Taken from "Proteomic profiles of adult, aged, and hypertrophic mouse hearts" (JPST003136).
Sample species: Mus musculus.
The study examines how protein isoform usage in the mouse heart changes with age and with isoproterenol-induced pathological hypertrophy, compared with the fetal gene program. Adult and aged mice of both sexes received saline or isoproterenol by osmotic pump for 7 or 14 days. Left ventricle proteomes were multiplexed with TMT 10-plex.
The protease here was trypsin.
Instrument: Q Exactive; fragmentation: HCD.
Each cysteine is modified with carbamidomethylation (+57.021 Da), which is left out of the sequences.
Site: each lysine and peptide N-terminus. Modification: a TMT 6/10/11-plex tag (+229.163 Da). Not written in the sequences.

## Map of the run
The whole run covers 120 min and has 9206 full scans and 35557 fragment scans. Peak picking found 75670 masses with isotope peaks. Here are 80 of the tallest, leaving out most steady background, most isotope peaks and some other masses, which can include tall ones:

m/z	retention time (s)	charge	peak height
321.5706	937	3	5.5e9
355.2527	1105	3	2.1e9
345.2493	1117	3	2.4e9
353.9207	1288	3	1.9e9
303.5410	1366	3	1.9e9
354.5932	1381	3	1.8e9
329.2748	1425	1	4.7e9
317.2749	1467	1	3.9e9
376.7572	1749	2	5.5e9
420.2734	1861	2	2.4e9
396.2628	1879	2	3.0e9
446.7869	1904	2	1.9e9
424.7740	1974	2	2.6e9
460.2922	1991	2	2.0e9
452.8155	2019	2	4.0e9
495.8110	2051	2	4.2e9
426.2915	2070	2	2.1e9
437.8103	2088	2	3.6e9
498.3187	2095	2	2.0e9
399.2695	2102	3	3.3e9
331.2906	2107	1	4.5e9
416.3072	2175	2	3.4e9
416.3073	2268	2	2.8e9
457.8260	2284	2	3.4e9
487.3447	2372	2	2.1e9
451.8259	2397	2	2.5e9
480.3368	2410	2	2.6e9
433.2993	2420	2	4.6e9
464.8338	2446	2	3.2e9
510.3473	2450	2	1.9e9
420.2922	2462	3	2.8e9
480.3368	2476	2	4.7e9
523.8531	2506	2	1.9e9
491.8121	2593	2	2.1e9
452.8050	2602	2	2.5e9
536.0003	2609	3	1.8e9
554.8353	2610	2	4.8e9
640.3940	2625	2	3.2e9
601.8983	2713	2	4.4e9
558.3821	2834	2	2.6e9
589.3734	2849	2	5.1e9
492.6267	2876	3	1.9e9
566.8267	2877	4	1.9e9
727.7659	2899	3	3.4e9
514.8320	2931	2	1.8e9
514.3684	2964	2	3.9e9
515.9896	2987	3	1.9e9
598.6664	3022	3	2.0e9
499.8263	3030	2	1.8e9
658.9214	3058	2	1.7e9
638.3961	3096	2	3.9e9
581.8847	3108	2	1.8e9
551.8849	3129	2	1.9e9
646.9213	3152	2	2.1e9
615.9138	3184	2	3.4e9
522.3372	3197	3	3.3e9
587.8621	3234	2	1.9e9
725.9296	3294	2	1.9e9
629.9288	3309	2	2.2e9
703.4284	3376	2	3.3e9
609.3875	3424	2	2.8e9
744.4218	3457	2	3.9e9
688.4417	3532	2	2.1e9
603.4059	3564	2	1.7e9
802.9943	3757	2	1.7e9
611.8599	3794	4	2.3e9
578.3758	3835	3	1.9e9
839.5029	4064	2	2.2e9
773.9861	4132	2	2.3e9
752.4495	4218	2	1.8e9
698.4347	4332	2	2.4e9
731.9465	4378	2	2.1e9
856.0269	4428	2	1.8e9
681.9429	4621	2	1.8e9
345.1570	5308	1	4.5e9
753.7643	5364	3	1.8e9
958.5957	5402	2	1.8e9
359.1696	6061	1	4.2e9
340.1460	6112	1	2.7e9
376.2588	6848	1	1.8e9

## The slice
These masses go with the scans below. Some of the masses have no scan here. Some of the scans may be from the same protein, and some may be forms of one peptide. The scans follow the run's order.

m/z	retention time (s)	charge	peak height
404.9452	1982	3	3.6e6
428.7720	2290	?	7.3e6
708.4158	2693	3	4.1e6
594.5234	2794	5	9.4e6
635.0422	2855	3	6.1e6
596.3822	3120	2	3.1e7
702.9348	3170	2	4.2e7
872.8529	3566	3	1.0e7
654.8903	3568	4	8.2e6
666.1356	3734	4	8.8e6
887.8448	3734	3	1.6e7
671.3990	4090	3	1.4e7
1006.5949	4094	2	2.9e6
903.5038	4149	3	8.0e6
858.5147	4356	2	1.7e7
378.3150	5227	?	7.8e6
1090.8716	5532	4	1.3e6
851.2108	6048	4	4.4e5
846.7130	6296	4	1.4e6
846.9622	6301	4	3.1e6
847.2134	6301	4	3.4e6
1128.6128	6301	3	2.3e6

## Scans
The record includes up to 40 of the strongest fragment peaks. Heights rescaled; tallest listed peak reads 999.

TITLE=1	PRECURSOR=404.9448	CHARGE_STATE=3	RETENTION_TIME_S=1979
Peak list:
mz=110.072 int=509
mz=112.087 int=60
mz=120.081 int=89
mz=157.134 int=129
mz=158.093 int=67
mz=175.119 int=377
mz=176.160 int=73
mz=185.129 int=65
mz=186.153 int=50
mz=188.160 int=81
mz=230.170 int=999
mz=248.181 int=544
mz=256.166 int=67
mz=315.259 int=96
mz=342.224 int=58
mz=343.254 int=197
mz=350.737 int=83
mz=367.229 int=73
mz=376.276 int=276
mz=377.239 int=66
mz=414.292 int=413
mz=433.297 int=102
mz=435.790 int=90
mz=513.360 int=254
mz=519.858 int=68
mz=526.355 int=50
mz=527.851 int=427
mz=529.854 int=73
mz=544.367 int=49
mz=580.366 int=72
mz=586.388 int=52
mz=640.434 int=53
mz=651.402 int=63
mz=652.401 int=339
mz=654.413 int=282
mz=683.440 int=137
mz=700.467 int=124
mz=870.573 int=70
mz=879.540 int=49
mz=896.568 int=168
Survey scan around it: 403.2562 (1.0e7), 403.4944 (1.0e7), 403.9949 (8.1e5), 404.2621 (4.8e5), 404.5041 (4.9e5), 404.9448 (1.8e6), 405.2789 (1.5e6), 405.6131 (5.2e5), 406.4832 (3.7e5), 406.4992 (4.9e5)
Candidate: IAVPAKR - 0.90
Protein: Synaptopodin-2 (Synpo2, Q91YE8)
Labelled peaks: [(175.12, "y1"), (700.47, "y4"), (350.74, "y4++"), (870.57, "y6"), (435.79, "y6++"), (343.25, "b1"), (414.29, "b2"), (513.36, "b3"), (519.86, "b6++"), (158.09, "y1-NH3"), (586.39, "y3-NH3"), (683.44, "y4-NH3"), (342.22, "y4-NH3++"), (315.26, "a1"), (526.36, "int PAK"), (112.09, "R-NH3 immonium"), (230.17, "tag ion")]

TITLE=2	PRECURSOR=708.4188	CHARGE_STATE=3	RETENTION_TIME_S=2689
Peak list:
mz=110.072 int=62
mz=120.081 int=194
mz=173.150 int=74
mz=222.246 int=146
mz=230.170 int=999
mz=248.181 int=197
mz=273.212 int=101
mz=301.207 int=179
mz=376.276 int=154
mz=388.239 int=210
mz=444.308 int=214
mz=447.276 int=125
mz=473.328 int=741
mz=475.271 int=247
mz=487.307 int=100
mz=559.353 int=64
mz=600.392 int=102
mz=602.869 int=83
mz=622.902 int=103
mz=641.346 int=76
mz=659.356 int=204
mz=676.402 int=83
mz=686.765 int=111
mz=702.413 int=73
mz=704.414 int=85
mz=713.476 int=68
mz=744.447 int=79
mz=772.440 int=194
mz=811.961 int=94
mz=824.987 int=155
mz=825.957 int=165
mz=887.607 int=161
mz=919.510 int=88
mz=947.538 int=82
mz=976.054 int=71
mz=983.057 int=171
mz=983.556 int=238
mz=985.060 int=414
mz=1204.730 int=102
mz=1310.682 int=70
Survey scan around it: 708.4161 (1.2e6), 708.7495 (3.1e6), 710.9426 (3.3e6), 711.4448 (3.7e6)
Candidate: ASSPSLFSTEGKPK - 0.99
Protein: SH3 domain-containing kinase-binding protein 1 (Sh3kbp1, Q8R550)
Labelled peaks: [(376.28, "y1"), (473.33, "y2"), (887.61, "y4"), (444.31, "y4++"), (559.35, "y6++"), (1204.73, "y7"), (602.87, "y7++"), (676.40, "y8++"), (824.99, "y11++"), (301.21, "b1"), (388.24, "b2"), (475.27, "b3"), (659.36, "b5"), (772.44, "b6"), (919.51, "b7"), (825.96, "b12++"), (641.35, "b5-H2O"), (273.21, "a1"), (447.28, "a3"), (744.45, "a6"), (702.41, "precursor-H2O+++"), (120.08, "F immonium"), (230.17, "tag ion")]

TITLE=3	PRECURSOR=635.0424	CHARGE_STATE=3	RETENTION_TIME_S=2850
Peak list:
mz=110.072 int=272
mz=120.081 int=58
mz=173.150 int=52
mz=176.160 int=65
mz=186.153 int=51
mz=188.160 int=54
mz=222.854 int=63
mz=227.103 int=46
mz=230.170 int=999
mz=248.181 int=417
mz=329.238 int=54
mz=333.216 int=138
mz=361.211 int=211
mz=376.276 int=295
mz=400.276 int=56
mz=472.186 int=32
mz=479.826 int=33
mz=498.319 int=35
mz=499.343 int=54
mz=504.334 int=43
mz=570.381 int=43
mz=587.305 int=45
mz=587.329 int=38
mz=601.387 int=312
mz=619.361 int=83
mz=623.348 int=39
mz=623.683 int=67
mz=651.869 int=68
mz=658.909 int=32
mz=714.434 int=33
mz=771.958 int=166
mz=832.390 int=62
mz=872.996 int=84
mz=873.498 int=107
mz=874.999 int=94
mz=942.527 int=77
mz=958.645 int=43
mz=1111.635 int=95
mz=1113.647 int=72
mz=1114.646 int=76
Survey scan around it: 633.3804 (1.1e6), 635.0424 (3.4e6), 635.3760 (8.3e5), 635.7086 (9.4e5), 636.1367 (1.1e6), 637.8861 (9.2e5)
Candidate: MPEMNIKPQK - 0.99
Protein: AHNAK nucleoprotein (Ahnak, E9Q616)
Labelled peaks: [(376.28, "y1"), (504.33, "y2"), (601.39, "y3"), (958.65, "y4"), (479.83, "y4++"), (658.91, "y7++"), (771.96, "y9++"), (361.21, "b1"), (587.31, "b3"), (832.39, "b5"), (651.87, "b7++"), (333.22, "a1"), (472.19, "int PEMN"), (942.53, "int PEMNIK"), (230.17, "tag ion")]

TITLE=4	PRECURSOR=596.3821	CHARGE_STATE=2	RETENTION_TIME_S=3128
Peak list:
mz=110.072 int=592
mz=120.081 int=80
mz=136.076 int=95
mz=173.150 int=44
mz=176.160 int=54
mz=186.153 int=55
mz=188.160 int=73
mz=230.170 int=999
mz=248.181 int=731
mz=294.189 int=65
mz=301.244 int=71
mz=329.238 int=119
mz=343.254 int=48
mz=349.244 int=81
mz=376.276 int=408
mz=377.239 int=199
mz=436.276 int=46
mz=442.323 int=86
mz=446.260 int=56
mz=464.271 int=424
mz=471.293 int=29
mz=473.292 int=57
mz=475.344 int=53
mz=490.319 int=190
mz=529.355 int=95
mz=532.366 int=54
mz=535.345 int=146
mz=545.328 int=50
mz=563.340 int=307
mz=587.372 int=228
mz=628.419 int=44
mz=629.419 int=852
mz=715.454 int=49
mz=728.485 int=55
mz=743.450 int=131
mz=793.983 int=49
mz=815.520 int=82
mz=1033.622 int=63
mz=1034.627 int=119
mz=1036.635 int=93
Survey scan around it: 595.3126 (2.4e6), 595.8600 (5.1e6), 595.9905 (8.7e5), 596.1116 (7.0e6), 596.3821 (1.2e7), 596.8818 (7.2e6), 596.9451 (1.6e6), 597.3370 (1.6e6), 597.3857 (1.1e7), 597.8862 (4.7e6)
Candidate: FSVPGVK - 0.99
Protein: AHNAK nucleoprotein (Ahnak, E9Q616)
Labelled peaks: [(376.28, "y1"), (475.34, "y2"), (532.37, "y3"), (629.42, "y4"), (728.49, "y5"), (815.52, "y6"), (377.24, "b1"), (464.27, "b2"), (563.34, "b3"), (446.26, "b2-H2O"), (545.33, "b3-H2O"), (349.24, "a1"), (436.28, "a2"), (535.35, "a3"), (587.37, "precursor-H2O++"), (120.08, "F immonium"), (230.17, "tag ion")]

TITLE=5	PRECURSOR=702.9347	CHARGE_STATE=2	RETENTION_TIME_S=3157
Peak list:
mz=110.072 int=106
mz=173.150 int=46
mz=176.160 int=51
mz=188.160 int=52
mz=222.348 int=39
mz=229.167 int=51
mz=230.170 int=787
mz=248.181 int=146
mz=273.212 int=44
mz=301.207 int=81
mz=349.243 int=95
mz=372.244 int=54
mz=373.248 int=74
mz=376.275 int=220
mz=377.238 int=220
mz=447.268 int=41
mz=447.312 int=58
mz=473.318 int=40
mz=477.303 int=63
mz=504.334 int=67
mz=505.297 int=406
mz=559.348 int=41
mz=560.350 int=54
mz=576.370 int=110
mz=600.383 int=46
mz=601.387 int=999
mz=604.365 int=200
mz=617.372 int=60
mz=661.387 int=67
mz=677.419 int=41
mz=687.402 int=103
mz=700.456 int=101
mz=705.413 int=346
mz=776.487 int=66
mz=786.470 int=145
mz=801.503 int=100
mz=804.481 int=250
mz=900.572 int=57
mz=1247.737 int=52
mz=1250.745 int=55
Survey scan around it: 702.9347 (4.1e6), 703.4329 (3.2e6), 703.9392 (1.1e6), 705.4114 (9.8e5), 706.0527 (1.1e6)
Candidate: FQVTVPGAK - 0.99
Protein: AHNAK nucleoprotein (Ahnak, E9Q616)
Labelled peaks: [(376.28, "y1"), (447.31, "y2"), (504.33, "y3"), (601.39, "y4"), (700.46, "y5"), (801.50, "y6"), (900.57, "y7"), (377.24, "b1"), (505.30, "b2"), (604.37, "b3"), (705.41, "b4"), (804.48, "b5"), (687.40, "b4-H2O"), (786.47, "b5-H2O"), (349.24, "a1"), (477.30, "a2"), (576.37, "a3"), (677.42, "a4"), (776.49, "a5"), (230.17, "tag ion")]

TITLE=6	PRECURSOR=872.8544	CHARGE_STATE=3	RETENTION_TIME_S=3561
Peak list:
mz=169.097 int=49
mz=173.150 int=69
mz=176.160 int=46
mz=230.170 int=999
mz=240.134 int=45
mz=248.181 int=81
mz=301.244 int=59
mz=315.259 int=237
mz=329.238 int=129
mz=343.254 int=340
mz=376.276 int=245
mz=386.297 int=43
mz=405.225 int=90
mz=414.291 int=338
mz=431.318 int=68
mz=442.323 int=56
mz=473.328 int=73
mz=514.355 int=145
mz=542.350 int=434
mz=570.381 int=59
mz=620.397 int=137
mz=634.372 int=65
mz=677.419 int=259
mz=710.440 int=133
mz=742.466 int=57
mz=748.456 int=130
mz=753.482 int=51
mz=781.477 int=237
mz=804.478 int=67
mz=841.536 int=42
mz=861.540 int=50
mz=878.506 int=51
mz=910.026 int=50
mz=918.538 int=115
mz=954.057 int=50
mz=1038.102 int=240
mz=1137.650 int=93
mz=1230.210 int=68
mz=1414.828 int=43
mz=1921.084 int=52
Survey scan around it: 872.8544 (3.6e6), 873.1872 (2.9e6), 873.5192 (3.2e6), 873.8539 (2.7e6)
Candidate: IAQPAAPPARPASALNLAGPFK - 0.99
Protein: Synaptopodin-2 (Synpo2, Q91YE8)
Labelled peaks: [(376.28, "y1"), (620.40, "y3"), (677.42, "y4"), (748.46, "y5"), (861.54, "y6"), (1414.83, "y12"), (918.54, "y16++"), (954.06, "y17++"), (1038.10, "y19++"), (1137.65, "y21++"), (343.25, "b1"), (414.29, "b2"), (542.35, "b3"), (710.44, "b5"), (781.48, "b6"), (878.51, "b16++"), (910.03, "y16-NH3++"), (315.26, "a1"), (386.30, "a2"), (514.36, "a3"), (753.48, "a6"), (169.10, "int PA"), (240.13, "int PAA"), (230.17, "tag ion")]
Probable second peptide in the scan: VLQATVVAVGSGGK, charge 2, m/z 872.54; its peaks: b2 442.32, b3 570.38, y5 634.37, b5 742.47, y7 804.48, b6 841.54

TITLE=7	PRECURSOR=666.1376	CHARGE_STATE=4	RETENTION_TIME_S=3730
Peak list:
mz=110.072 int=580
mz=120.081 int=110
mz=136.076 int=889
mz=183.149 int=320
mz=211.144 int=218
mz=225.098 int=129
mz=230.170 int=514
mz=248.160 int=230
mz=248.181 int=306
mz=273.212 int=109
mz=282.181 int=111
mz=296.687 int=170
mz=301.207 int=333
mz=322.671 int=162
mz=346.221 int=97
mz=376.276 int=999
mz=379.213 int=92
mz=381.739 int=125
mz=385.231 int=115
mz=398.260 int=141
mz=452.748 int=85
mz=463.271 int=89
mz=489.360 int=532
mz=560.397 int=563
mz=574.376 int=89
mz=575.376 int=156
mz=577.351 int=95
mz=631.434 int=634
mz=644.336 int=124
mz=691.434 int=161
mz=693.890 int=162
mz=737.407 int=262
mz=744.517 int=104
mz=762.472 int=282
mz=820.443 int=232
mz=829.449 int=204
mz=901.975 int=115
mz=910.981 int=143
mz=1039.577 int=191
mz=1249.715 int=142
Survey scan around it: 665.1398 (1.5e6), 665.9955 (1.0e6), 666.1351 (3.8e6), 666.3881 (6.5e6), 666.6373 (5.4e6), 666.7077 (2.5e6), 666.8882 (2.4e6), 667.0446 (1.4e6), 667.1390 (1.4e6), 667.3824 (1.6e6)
Candidate: APPPVAYNPIHSPSYPLAAIK - 0.99
Protein: Synaptopodin-2 (Synpo2, Q91YE8)
Labelled peaks: [(376.28, "y1"), (489.36, "y2"), (560.40, "y3"), (631.43, "y4"), (744.52, "y5"), (301.21, "b1"), (398.26, "b2"), (691.43, "b5"), (762.47, "b6"), (1039.58, "b8"), (1249.72, "b10"), (693.89, "b11++"), (737.41, "b12++"), (829.45, "b14++"), (910.98, "b15++"), (820.44, "b14-H2O++"), (901.98, "b15-H2O++"), (273.21, "a1"), (183.15, "int PI-CO"), (211.14, "int PI"), (225.10, "int HS"), (282.18, "int PLA"), (110.07, "H immonium"), (136.08, "Y immonium"), (230.17, "tag ion")]

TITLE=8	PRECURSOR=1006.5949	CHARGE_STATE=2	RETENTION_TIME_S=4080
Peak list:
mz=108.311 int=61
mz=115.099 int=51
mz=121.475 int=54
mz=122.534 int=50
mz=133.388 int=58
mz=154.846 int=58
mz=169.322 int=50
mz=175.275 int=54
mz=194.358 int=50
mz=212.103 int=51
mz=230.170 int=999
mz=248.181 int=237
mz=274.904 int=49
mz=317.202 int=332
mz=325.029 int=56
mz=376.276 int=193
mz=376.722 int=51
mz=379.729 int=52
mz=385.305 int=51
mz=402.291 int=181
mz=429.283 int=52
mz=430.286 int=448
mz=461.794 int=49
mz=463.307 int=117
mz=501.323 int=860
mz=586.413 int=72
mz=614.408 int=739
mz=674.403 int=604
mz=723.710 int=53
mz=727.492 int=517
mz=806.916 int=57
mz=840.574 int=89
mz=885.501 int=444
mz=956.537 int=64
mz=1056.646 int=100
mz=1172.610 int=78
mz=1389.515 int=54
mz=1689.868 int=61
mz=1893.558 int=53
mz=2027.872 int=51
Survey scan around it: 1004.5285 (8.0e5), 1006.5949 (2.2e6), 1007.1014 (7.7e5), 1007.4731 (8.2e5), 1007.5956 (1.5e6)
Candidate: SIALLLTDAPNPNSK - 0.99
Protein: Synaptopodin-2 (Synpo2, Q91YE8)
Labelled peaks: [(376.28, "y1"), (463.31, "y2"), (674.40, "y4"), (885.50, "y6"), (956.54, "y7"), (1172.61, "y9"), (317.20, "b1"), (430.29, "b2"), (501.32, "b3"), (614.41, "b4"), (727.49, "b5"), (840.57, "b6"), (1056.65, "b8"), (402.29, "a2"), (586.41, "a4"), (212.10, "int PN"), (230.17, "tag ion")]

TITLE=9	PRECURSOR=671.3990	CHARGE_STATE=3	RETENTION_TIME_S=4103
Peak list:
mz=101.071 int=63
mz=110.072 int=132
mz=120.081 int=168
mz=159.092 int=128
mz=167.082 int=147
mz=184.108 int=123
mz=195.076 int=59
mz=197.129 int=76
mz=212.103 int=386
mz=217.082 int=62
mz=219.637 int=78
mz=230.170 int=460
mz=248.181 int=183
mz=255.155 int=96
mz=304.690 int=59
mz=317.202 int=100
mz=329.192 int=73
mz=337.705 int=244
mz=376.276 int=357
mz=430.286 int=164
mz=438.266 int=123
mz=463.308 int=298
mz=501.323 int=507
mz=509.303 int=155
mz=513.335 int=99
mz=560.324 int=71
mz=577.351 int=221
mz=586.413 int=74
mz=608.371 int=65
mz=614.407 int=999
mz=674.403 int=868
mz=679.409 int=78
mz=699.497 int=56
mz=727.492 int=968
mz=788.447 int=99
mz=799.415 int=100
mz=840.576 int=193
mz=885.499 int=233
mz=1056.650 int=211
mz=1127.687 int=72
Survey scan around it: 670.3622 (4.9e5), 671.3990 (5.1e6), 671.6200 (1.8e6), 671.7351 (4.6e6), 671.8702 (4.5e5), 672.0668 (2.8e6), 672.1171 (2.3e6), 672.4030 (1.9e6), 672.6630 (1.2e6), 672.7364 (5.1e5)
Same neutral mass as scan 8, at another charge and at about the same time. The peaks in common include that scan's b4, b5, b6, b8, y1, y2, y4 and y6.
Candidate: SIALLLTDAPNPNSK - 0.99
Protein: Synaptopodin-2 (Synpo2, Q91YE8)
Labelled peaks: [(376.28, "y1"), (463.31, "y2"), (577.35, "y3"), (674.40, "y4"), (337.71, "y4++"), (788.45, "y5"), (885.50, "y6"), (317.20, "b1"), (430.29, "b2"), (501.32, "b3"), (614.41, "b4"), (727.49, "b5"), (840.58, "b6"), (1056.65, "b8"), (1127.69, "b9"), (560.32, "y3-NH3"), (329.19, "y4-NH3++"), (586.41, "a4"), (699.50, "a5"), (184.11, "int PN-CO"), (212.10, "int PN"), (217.08, "int TD"), (230.17, "tag ion")]

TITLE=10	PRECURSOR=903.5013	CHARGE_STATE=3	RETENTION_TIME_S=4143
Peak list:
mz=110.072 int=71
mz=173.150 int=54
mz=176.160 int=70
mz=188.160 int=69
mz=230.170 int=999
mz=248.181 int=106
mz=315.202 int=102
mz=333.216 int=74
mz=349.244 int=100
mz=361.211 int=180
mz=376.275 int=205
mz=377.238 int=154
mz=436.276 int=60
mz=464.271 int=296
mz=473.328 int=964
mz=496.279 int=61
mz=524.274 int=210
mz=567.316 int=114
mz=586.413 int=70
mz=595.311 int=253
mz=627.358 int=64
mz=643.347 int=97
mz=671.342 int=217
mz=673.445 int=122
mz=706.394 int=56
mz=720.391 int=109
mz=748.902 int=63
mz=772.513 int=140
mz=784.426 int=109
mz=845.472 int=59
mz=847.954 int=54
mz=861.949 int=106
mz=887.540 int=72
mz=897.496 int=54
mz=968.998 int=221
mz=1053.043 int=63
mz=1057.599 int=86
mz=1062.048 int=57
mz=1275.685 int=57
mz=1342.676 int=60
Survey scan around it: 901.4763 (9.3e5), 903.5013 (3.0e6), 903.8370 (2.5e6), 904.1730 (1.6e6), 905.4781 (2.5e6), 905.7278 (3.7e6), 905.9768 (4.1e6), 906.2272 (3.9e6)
Candidate: FSMPGFKGEGPEVDVSLPK - 0.99
Protein: AHNAK nucleoprotein (Ahnak, E9Q616)
Labelled peaks: [(376.28, "y1"), (473.33, "y2"), (586.41, "y3"), (673.45, "y4"), (772.51, "y5"), (887.54, "y6"), (1057.60, "y16++"), (377.24, "b1"), (464.27, "b2"), (595.31, "b3"), (627.36, "b7++"), (720.39, "b9++"), (748.90, "b10++"), (861.95, "b12++"), (969.00, "b14++"), (1062.05, "b16++"), (1053.04, "b16-H2O++"), (349.24, "a1"), (436.28, "a2"), (567.32, "a3"), (897.50, "precursor-H2O+++"), (845.47, "int PGFKGE"), (230.17, "tag ion")]

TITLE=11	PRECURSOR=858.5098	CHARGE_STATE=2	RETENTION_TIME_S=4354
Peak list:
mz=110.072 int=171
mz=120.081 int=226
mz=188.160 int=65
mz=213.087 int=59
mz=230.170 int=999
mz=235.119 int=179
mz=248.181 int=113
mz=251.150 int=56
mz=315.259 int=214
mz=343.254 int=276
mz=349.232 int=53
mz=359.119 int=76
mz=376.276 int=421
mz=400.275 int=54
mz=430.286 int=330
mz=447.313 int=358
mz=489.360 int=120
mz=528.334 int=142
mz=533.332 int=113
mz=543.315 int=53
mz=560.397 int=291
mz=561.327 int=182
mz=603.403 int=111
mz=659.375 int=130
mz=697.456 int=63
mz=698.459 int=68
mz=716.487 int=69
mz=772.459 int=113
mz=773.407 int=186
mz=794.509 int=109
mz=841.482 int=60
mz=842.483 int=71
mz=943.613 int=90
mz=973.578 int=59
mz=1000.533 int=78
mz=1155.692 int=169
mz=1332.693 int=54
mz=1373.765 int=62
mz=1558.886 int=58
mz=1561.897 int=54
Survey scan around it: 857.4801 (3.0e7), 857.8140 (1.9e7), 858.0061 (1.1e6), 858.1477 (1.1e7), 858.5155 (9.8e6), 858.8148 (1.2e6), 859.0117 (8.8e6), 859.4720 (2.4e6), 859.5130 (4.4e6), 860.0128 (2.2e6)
Candidate: ISMPDLNLNLK - 0.99
Protein: AHNAK nucleoprotein (Ahnak, E9Q616)
Labelled peaks: [(376.28, "y1"), (489.36, "y2"), (603.40, "y3"), (716.49, "y4"), (943.61, "y6"), (1155.69, "y8"), (1373.77, "y10"), (343.25, "b1"), (430.29, "b2"), (561.33, "b3"), (773.41, "b5"), (1000.53, "b7"), (543.32, "b3-H2O"), (315.26, "a1"), (533.33, "a3"), (213.09, "int PD"), (230.17, "tag ion")]
Probable second peptide in the scan: LGQMLSIQDDAFINPHLAK, charge 3, m/z 857.15; its peaks: b2 400.28, y2 447.31, b3 528.33, y3 560.40, b4 659.38, y4 697.46, b5 772.46, y5 794.51

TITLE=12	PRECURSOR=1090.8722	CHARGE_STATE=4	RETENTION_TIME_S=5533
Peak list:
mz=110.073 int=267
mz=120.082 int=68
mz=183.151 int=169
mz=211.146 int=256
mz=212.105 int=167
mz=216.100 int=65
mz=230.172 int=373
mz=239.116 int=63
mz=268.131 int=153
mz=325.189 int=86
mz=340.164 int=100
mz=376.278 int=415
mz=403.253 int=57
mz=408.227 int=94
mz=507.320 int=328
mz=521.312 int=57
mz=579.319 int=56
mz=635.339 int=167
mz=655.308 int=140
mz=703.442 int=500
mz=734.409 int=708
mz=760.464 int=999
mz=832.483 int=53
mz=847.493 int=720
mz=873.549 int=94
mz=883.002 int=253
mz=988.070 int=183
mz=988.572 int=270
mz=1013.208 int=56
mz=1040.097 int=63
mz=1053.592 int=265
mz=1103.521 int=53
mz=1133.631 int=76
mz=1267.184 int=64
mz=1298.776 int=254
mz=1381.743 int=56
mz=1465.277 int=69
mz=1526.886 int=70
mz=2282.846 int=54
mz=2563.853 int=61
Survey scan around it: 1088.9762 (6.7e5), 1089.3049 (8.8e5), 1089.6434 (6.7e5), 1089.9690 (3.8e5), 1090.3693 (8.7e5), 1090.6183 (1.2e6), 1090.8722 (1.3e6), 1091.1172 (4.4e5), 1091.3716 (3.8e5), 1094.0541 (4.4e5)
Candidate: NSFGVIPSTPLAIHTPLMPNQSIDVSLPLNTLGPVMK isolated at M+3 - 0.60 / NSFGVIPSTPLAIHTPLMPN(deam)QSIDVSLPLNTLGPVMK isolated at M+2 - 0.25 / NSFGVIPSTPLAIHTPLMPNQ(deam)SIDVSLPLNTLGPVMK isolated at M+2 - 0.05
Deamidation and a 13C precursor both add about 1 Da.
Protein: AP-2 complex subunit beta (Ap2b1, Q9DBG3)
Labelled peaks for the leading candidate: [(376.28, "y1"), (507.32, "y2"), (703.44, "y4"), (760.46, "y5"), (873.55, "y6"), (1298.78, "y10"), (635.34, "b4"), (734.41, "b5"), (847.49, "b6"), (1526.89, "b13"), (832.48, "b14++"), (883.00, "b15++"), (988.07, "b17++"), (1053.59, "b18++"), (1465.28, "b26-NH3++"), (403.25, "a2"), (183.15, "int IP-CO"), (211.15, "int IP"), (212.11, "int PN"), (216.10, "int QS"), (239.12, "int HT"), (325.19, "int PLN"), (340.16, "int PNQ"), (655.31, "int PNQSID"), (110.07, "H immonium"), (120.08, "F immonium"), (230.17, "tag ion"), (988.57, "b17++ isotope")]

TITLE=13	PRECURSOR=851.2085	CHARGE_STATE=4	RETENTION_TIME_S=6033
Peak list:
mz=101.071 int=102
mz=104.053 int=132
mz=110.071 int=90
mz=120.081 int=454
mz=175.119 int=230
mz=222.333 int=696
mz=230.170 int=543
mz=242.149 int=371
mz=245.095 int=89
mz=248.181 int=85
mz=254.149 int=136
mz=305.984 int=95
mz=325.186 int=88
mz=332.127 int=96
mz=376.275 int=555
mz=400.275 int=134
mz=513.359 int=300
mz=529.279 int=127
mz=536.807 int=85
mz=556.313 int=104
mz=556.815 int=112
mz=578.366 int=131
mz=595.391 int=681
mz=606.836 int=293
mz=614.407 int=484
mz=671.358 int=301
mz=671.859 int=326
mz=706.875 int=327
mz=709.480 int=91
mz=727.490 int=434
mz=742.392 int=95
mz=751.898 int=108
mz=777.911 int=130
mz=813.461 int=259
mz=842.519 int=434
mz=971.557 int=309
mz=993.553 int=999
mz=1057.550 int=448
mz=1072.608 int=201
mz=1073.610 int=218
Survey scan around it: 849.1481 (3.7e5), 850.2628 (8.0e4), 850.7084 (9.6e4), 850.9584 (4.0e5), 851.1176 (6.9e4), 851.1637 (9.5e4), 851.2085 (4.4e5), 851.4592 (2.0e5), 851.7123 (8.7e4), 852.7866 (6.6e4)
Candidate: AVLTIDETGTEAAAVTVLQMVPM(ox)SMPPILR isolated at M+2 - 0.75 / AVLTIDETGTEAAAVTVLQ(deam)MVPM(ox)SMPPILR isolated at M+1 - 0.10
Deamidation and a 13C precursor both add about 1 Da.
Protein: Alpha-1-antitrypsin 1-1 (Serpina1a, P07758)
Labelled peaks for the leading candidate: [(175.12, "y1"), (595.39, "y5"), (813.46, "y7"), (1057.55, "y9"), (529.28, "y9++"), (400.28, "b2"), (513.36, "b3"), (614.41, "b4"), (727.49, "b5"), (842.52, "b6"), (971.56, "b7"), (1072.61, "b8"), (578.37, "y5-NH3"), (993.55, "y9-CH4SO"), (709.48, "b5-H2O"), (242.15, "int LQ"), (245.10, "int PM(ox)"), (332.13, "int PM(ox)S"), (101.07, "Q immonium"), (104.05, "M immonium"), (230.17, "tag ion"), (1073.61, "b8 isotope")]

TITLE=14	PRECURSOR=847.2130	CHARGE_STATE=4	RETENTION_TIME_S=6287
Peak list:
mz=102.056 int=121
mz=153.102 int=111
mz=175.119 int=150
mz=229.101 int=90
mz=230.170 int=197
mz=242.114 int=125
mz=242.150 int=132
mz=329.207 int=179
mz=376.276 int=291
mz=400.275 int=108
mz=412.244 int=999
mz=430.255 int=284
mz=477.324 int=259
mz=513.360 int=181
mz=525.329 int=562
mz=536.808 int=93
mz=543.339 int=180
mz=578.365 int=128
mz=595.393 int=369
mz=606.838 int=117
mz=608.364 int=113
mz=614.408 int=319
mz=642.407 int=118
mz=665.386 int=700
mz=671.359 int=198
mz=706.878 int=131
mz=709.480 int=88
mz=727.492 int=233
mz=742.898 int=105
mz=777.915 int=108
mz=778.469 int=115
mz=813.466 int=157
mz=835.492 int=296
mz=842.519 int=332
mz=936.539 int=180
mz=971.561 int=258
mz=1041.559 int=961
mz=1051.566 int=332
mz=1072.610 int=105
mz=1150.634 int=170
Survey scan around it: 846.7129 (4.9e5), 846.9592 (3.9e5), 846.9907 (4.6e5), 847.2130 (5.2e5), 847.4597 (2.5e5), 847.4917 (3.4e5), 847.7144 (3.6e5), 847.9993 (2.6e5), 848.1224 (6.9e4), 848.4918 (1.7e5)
Candidate: AVLTIDETGTEAAAVTVLQMVPMSMPPILR isolated at M+2 - 0.90
Protein: Alpha-1-antitrypsin 1-1 (Serpina1a, P07758)
Labelled peaks: [(175.12, "y1"), (595.39, "y5"), (813.47, "y7"), (1041.56, "y9"), (400.28, "b2"), (513.36, "b3"), (614.41, "b4"), (727.49, "b5"), (842.52, "b6"), (971.56, "b7"), (1072.61, "b8"), (578.37, "y5-NH3"), (709.48, "b5-H2O"), (242.15, "int AAV"), (102.06, "E immonium"), (230.17, "tag ion")]

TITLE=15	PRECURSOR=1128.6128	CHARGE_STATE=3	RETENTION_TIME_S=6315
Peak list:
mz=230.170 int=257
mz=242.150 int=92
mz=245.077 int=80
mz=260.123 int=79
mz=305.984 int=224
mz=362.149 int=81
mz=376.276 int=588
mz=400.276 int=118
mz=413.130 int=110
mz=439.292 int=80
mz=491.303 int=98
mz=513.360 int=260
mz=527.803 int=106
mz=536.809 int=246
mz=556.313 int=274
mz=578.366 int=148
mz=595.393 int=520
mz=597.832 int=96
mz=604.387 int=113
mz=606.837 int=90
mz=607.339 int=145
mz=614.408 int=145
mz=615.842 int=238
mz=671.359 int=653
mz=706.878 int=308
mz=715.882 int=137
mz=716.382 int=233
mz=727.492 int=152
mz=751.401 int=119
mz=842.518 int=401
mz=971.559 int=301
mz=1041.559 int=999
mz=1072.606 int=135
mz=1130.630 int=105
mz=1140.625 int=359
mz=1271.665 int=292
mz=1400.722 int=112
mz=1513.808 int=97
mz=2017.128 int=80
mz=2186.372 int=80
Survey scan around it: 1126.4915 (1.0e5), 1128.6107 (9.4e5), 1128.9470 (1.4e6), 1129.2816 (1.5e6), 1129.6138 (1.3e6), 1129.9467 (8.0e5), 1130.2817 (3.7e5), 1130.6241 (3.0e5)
Candidate: AVLTIDETGTEAAAVTVLQMVPMSMPPILR - 0.90
Protein: Alpha-1-antitrypsin 1-1 (Serpina1a, P07758)
Labelled peaks: [(595.39, "y5"), (1041.56, "y9"), (1140.63, "y10"), (1271.67, "y11"), (400.28, "b2"), (513.36, "b3"), (614.41, "b4"), (727.49, "b5"), (842.52, "b6"), (971.56, "b7"), (1072.61, "b8"), (578.37, "y5-NH3"), (242.15, "int LQ"), (245.08, "int DE"), (260.12, "int TGT"), (230.17, "tag ion")]

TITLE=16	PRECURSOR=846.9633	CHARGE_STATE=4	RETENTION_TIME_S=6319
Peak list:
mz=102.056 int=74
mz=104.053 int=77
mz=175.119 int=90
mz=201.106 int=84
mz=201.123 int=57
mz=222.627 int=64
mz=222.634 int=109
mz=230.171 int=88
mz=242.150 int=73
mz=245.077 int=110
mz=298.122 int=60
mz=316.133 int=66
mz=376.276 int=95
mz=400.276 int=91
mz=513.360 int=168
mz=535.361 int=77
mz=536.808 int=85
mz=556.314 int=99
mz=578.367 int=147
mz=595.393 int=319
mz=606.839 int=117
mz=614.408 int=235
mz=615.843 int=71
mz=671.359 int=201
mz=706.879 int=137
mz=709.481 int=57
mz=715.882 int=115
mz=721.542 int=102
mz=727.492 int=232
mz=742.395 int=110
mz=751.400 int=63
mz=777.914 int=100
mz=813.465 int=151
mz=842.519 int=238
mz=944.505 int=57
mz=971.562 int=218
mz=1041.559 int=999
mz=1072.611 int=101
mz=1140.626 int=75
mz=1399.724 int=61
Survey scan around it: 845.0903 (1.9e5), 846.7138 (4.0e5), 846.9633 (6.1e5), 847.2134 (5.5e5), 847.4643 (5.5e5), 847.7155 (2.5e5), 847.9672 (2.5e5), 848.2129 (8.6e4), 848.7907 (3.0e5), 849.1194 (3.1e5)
Candidate: AVLTIDETGTEAAAVTVLQMVPMSMPPILR isolated at M+1 - 0.90
Protein: Alpha-1-antitrypsin 1-1 (Serpina1a, P07758)
Labelled peaks: [(175.12, "y1"), (595.39, "y5"), (813.47, "y7"), (944.51, "y8"), (1041.56, "y9"), (1140.63, "y10"), (1399.72, "y12"), (400.28, "b2"), (513.36, "b3"), (614.41, "b4"), (727.49, "b5"), (842.52, "b6"), (971.56, "b7"), (1072.61, "b8"), (578.37, "y5-NH3"), (709.48, "b5-H2O"), (201.12, "int VT"), (242.15, "int LQ"), (245.08, "int DE"), (298.12, "int PMS-H2O"), (316.13, "int PMS"), (102.06, "E immonium"), (104.05, "M immonium"), (230.17, "tag ion")]

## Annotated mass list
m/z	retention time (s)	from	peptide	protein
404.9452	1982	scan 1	IAVPAKR	Synpo2
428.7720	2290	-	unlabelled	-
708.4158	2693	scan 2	ASSPSLFSTEGKPK	Sh3kbp1
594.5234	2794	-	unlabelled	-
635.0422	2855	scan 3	MPEMNIKPQK	Ahnak
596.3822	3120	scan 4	FSVPGVK	Ahnak
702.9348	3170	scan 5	FQVTVPGAK	Ahnak
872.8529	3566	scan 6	IAQPAAPPARPASALNLAGPFK	Synpo2
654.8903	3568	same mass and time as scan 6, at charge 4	IAQPAAPPARPASALNLAGPFK	Synpo2
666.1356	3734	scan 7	APPPVAYNPIHSPSYPLAAIK	Synpo2
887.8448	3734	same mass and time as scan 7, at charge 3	APPPVAYNPIHSPSYPLAAIK	Synpo2
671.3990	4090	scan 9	SIALLLTDAPNPNSK	Synpo2
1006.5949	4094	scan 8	SIALLLTDAPNPNSK	Synpo2
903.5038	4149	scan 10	FSMPGFKGEGPEVDVSLPK	Ahnak
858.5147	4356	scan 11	ISMPDLNLNLK	Ahnak
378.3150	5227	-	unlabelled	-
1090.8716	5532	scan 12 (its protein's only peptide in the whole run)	NSFGVIPSTPLAIHTPLMPNQSIDVSLPLNTLGPVMK isolated at M+3 (uncertain)	Ap2b1 (rests on one peptide)
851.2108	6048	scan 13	AVLTIDETGTEAAAVTVLQMVPM(ox)SMPPILR isolated at M+2 (uncertain)	Serpina1a
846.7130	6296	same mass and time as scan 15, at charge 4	AVLTIDETGTEAAAVTVLQMVPMSMPPILR	Serpina1a
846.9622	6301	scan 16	AVLTIDETGTEAAAVTVLQMVPMSMPPILR isolated at M+1	Serpina1a
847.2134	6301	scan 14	AVLTIDETGTEAAAVTVLQMVPMSMPPILR isolated at M+2	Serpina1a
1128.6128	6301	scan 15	AVLTIDETGTEAAAVTVLQMVPMSMPPILR	Serpina1a

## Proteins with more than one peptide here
- Scans 1, 6, 7, 8 and 9: 4 peptides of Synaptopodin-2 (Synpo2, Q91YE8). These scans cover residues 368-382, 666-672, 801-822 and 912-932 of its 1087 residues.
- Scans 3, 4, 5, 10 and 11: 5 peptides of AHNAK nucleoprotein (Ahnak, E9Q616). These scans cover residues 246-254, 637-643, 1562-1571, 2947-2957 and 3338-3356 of its 5656 residues.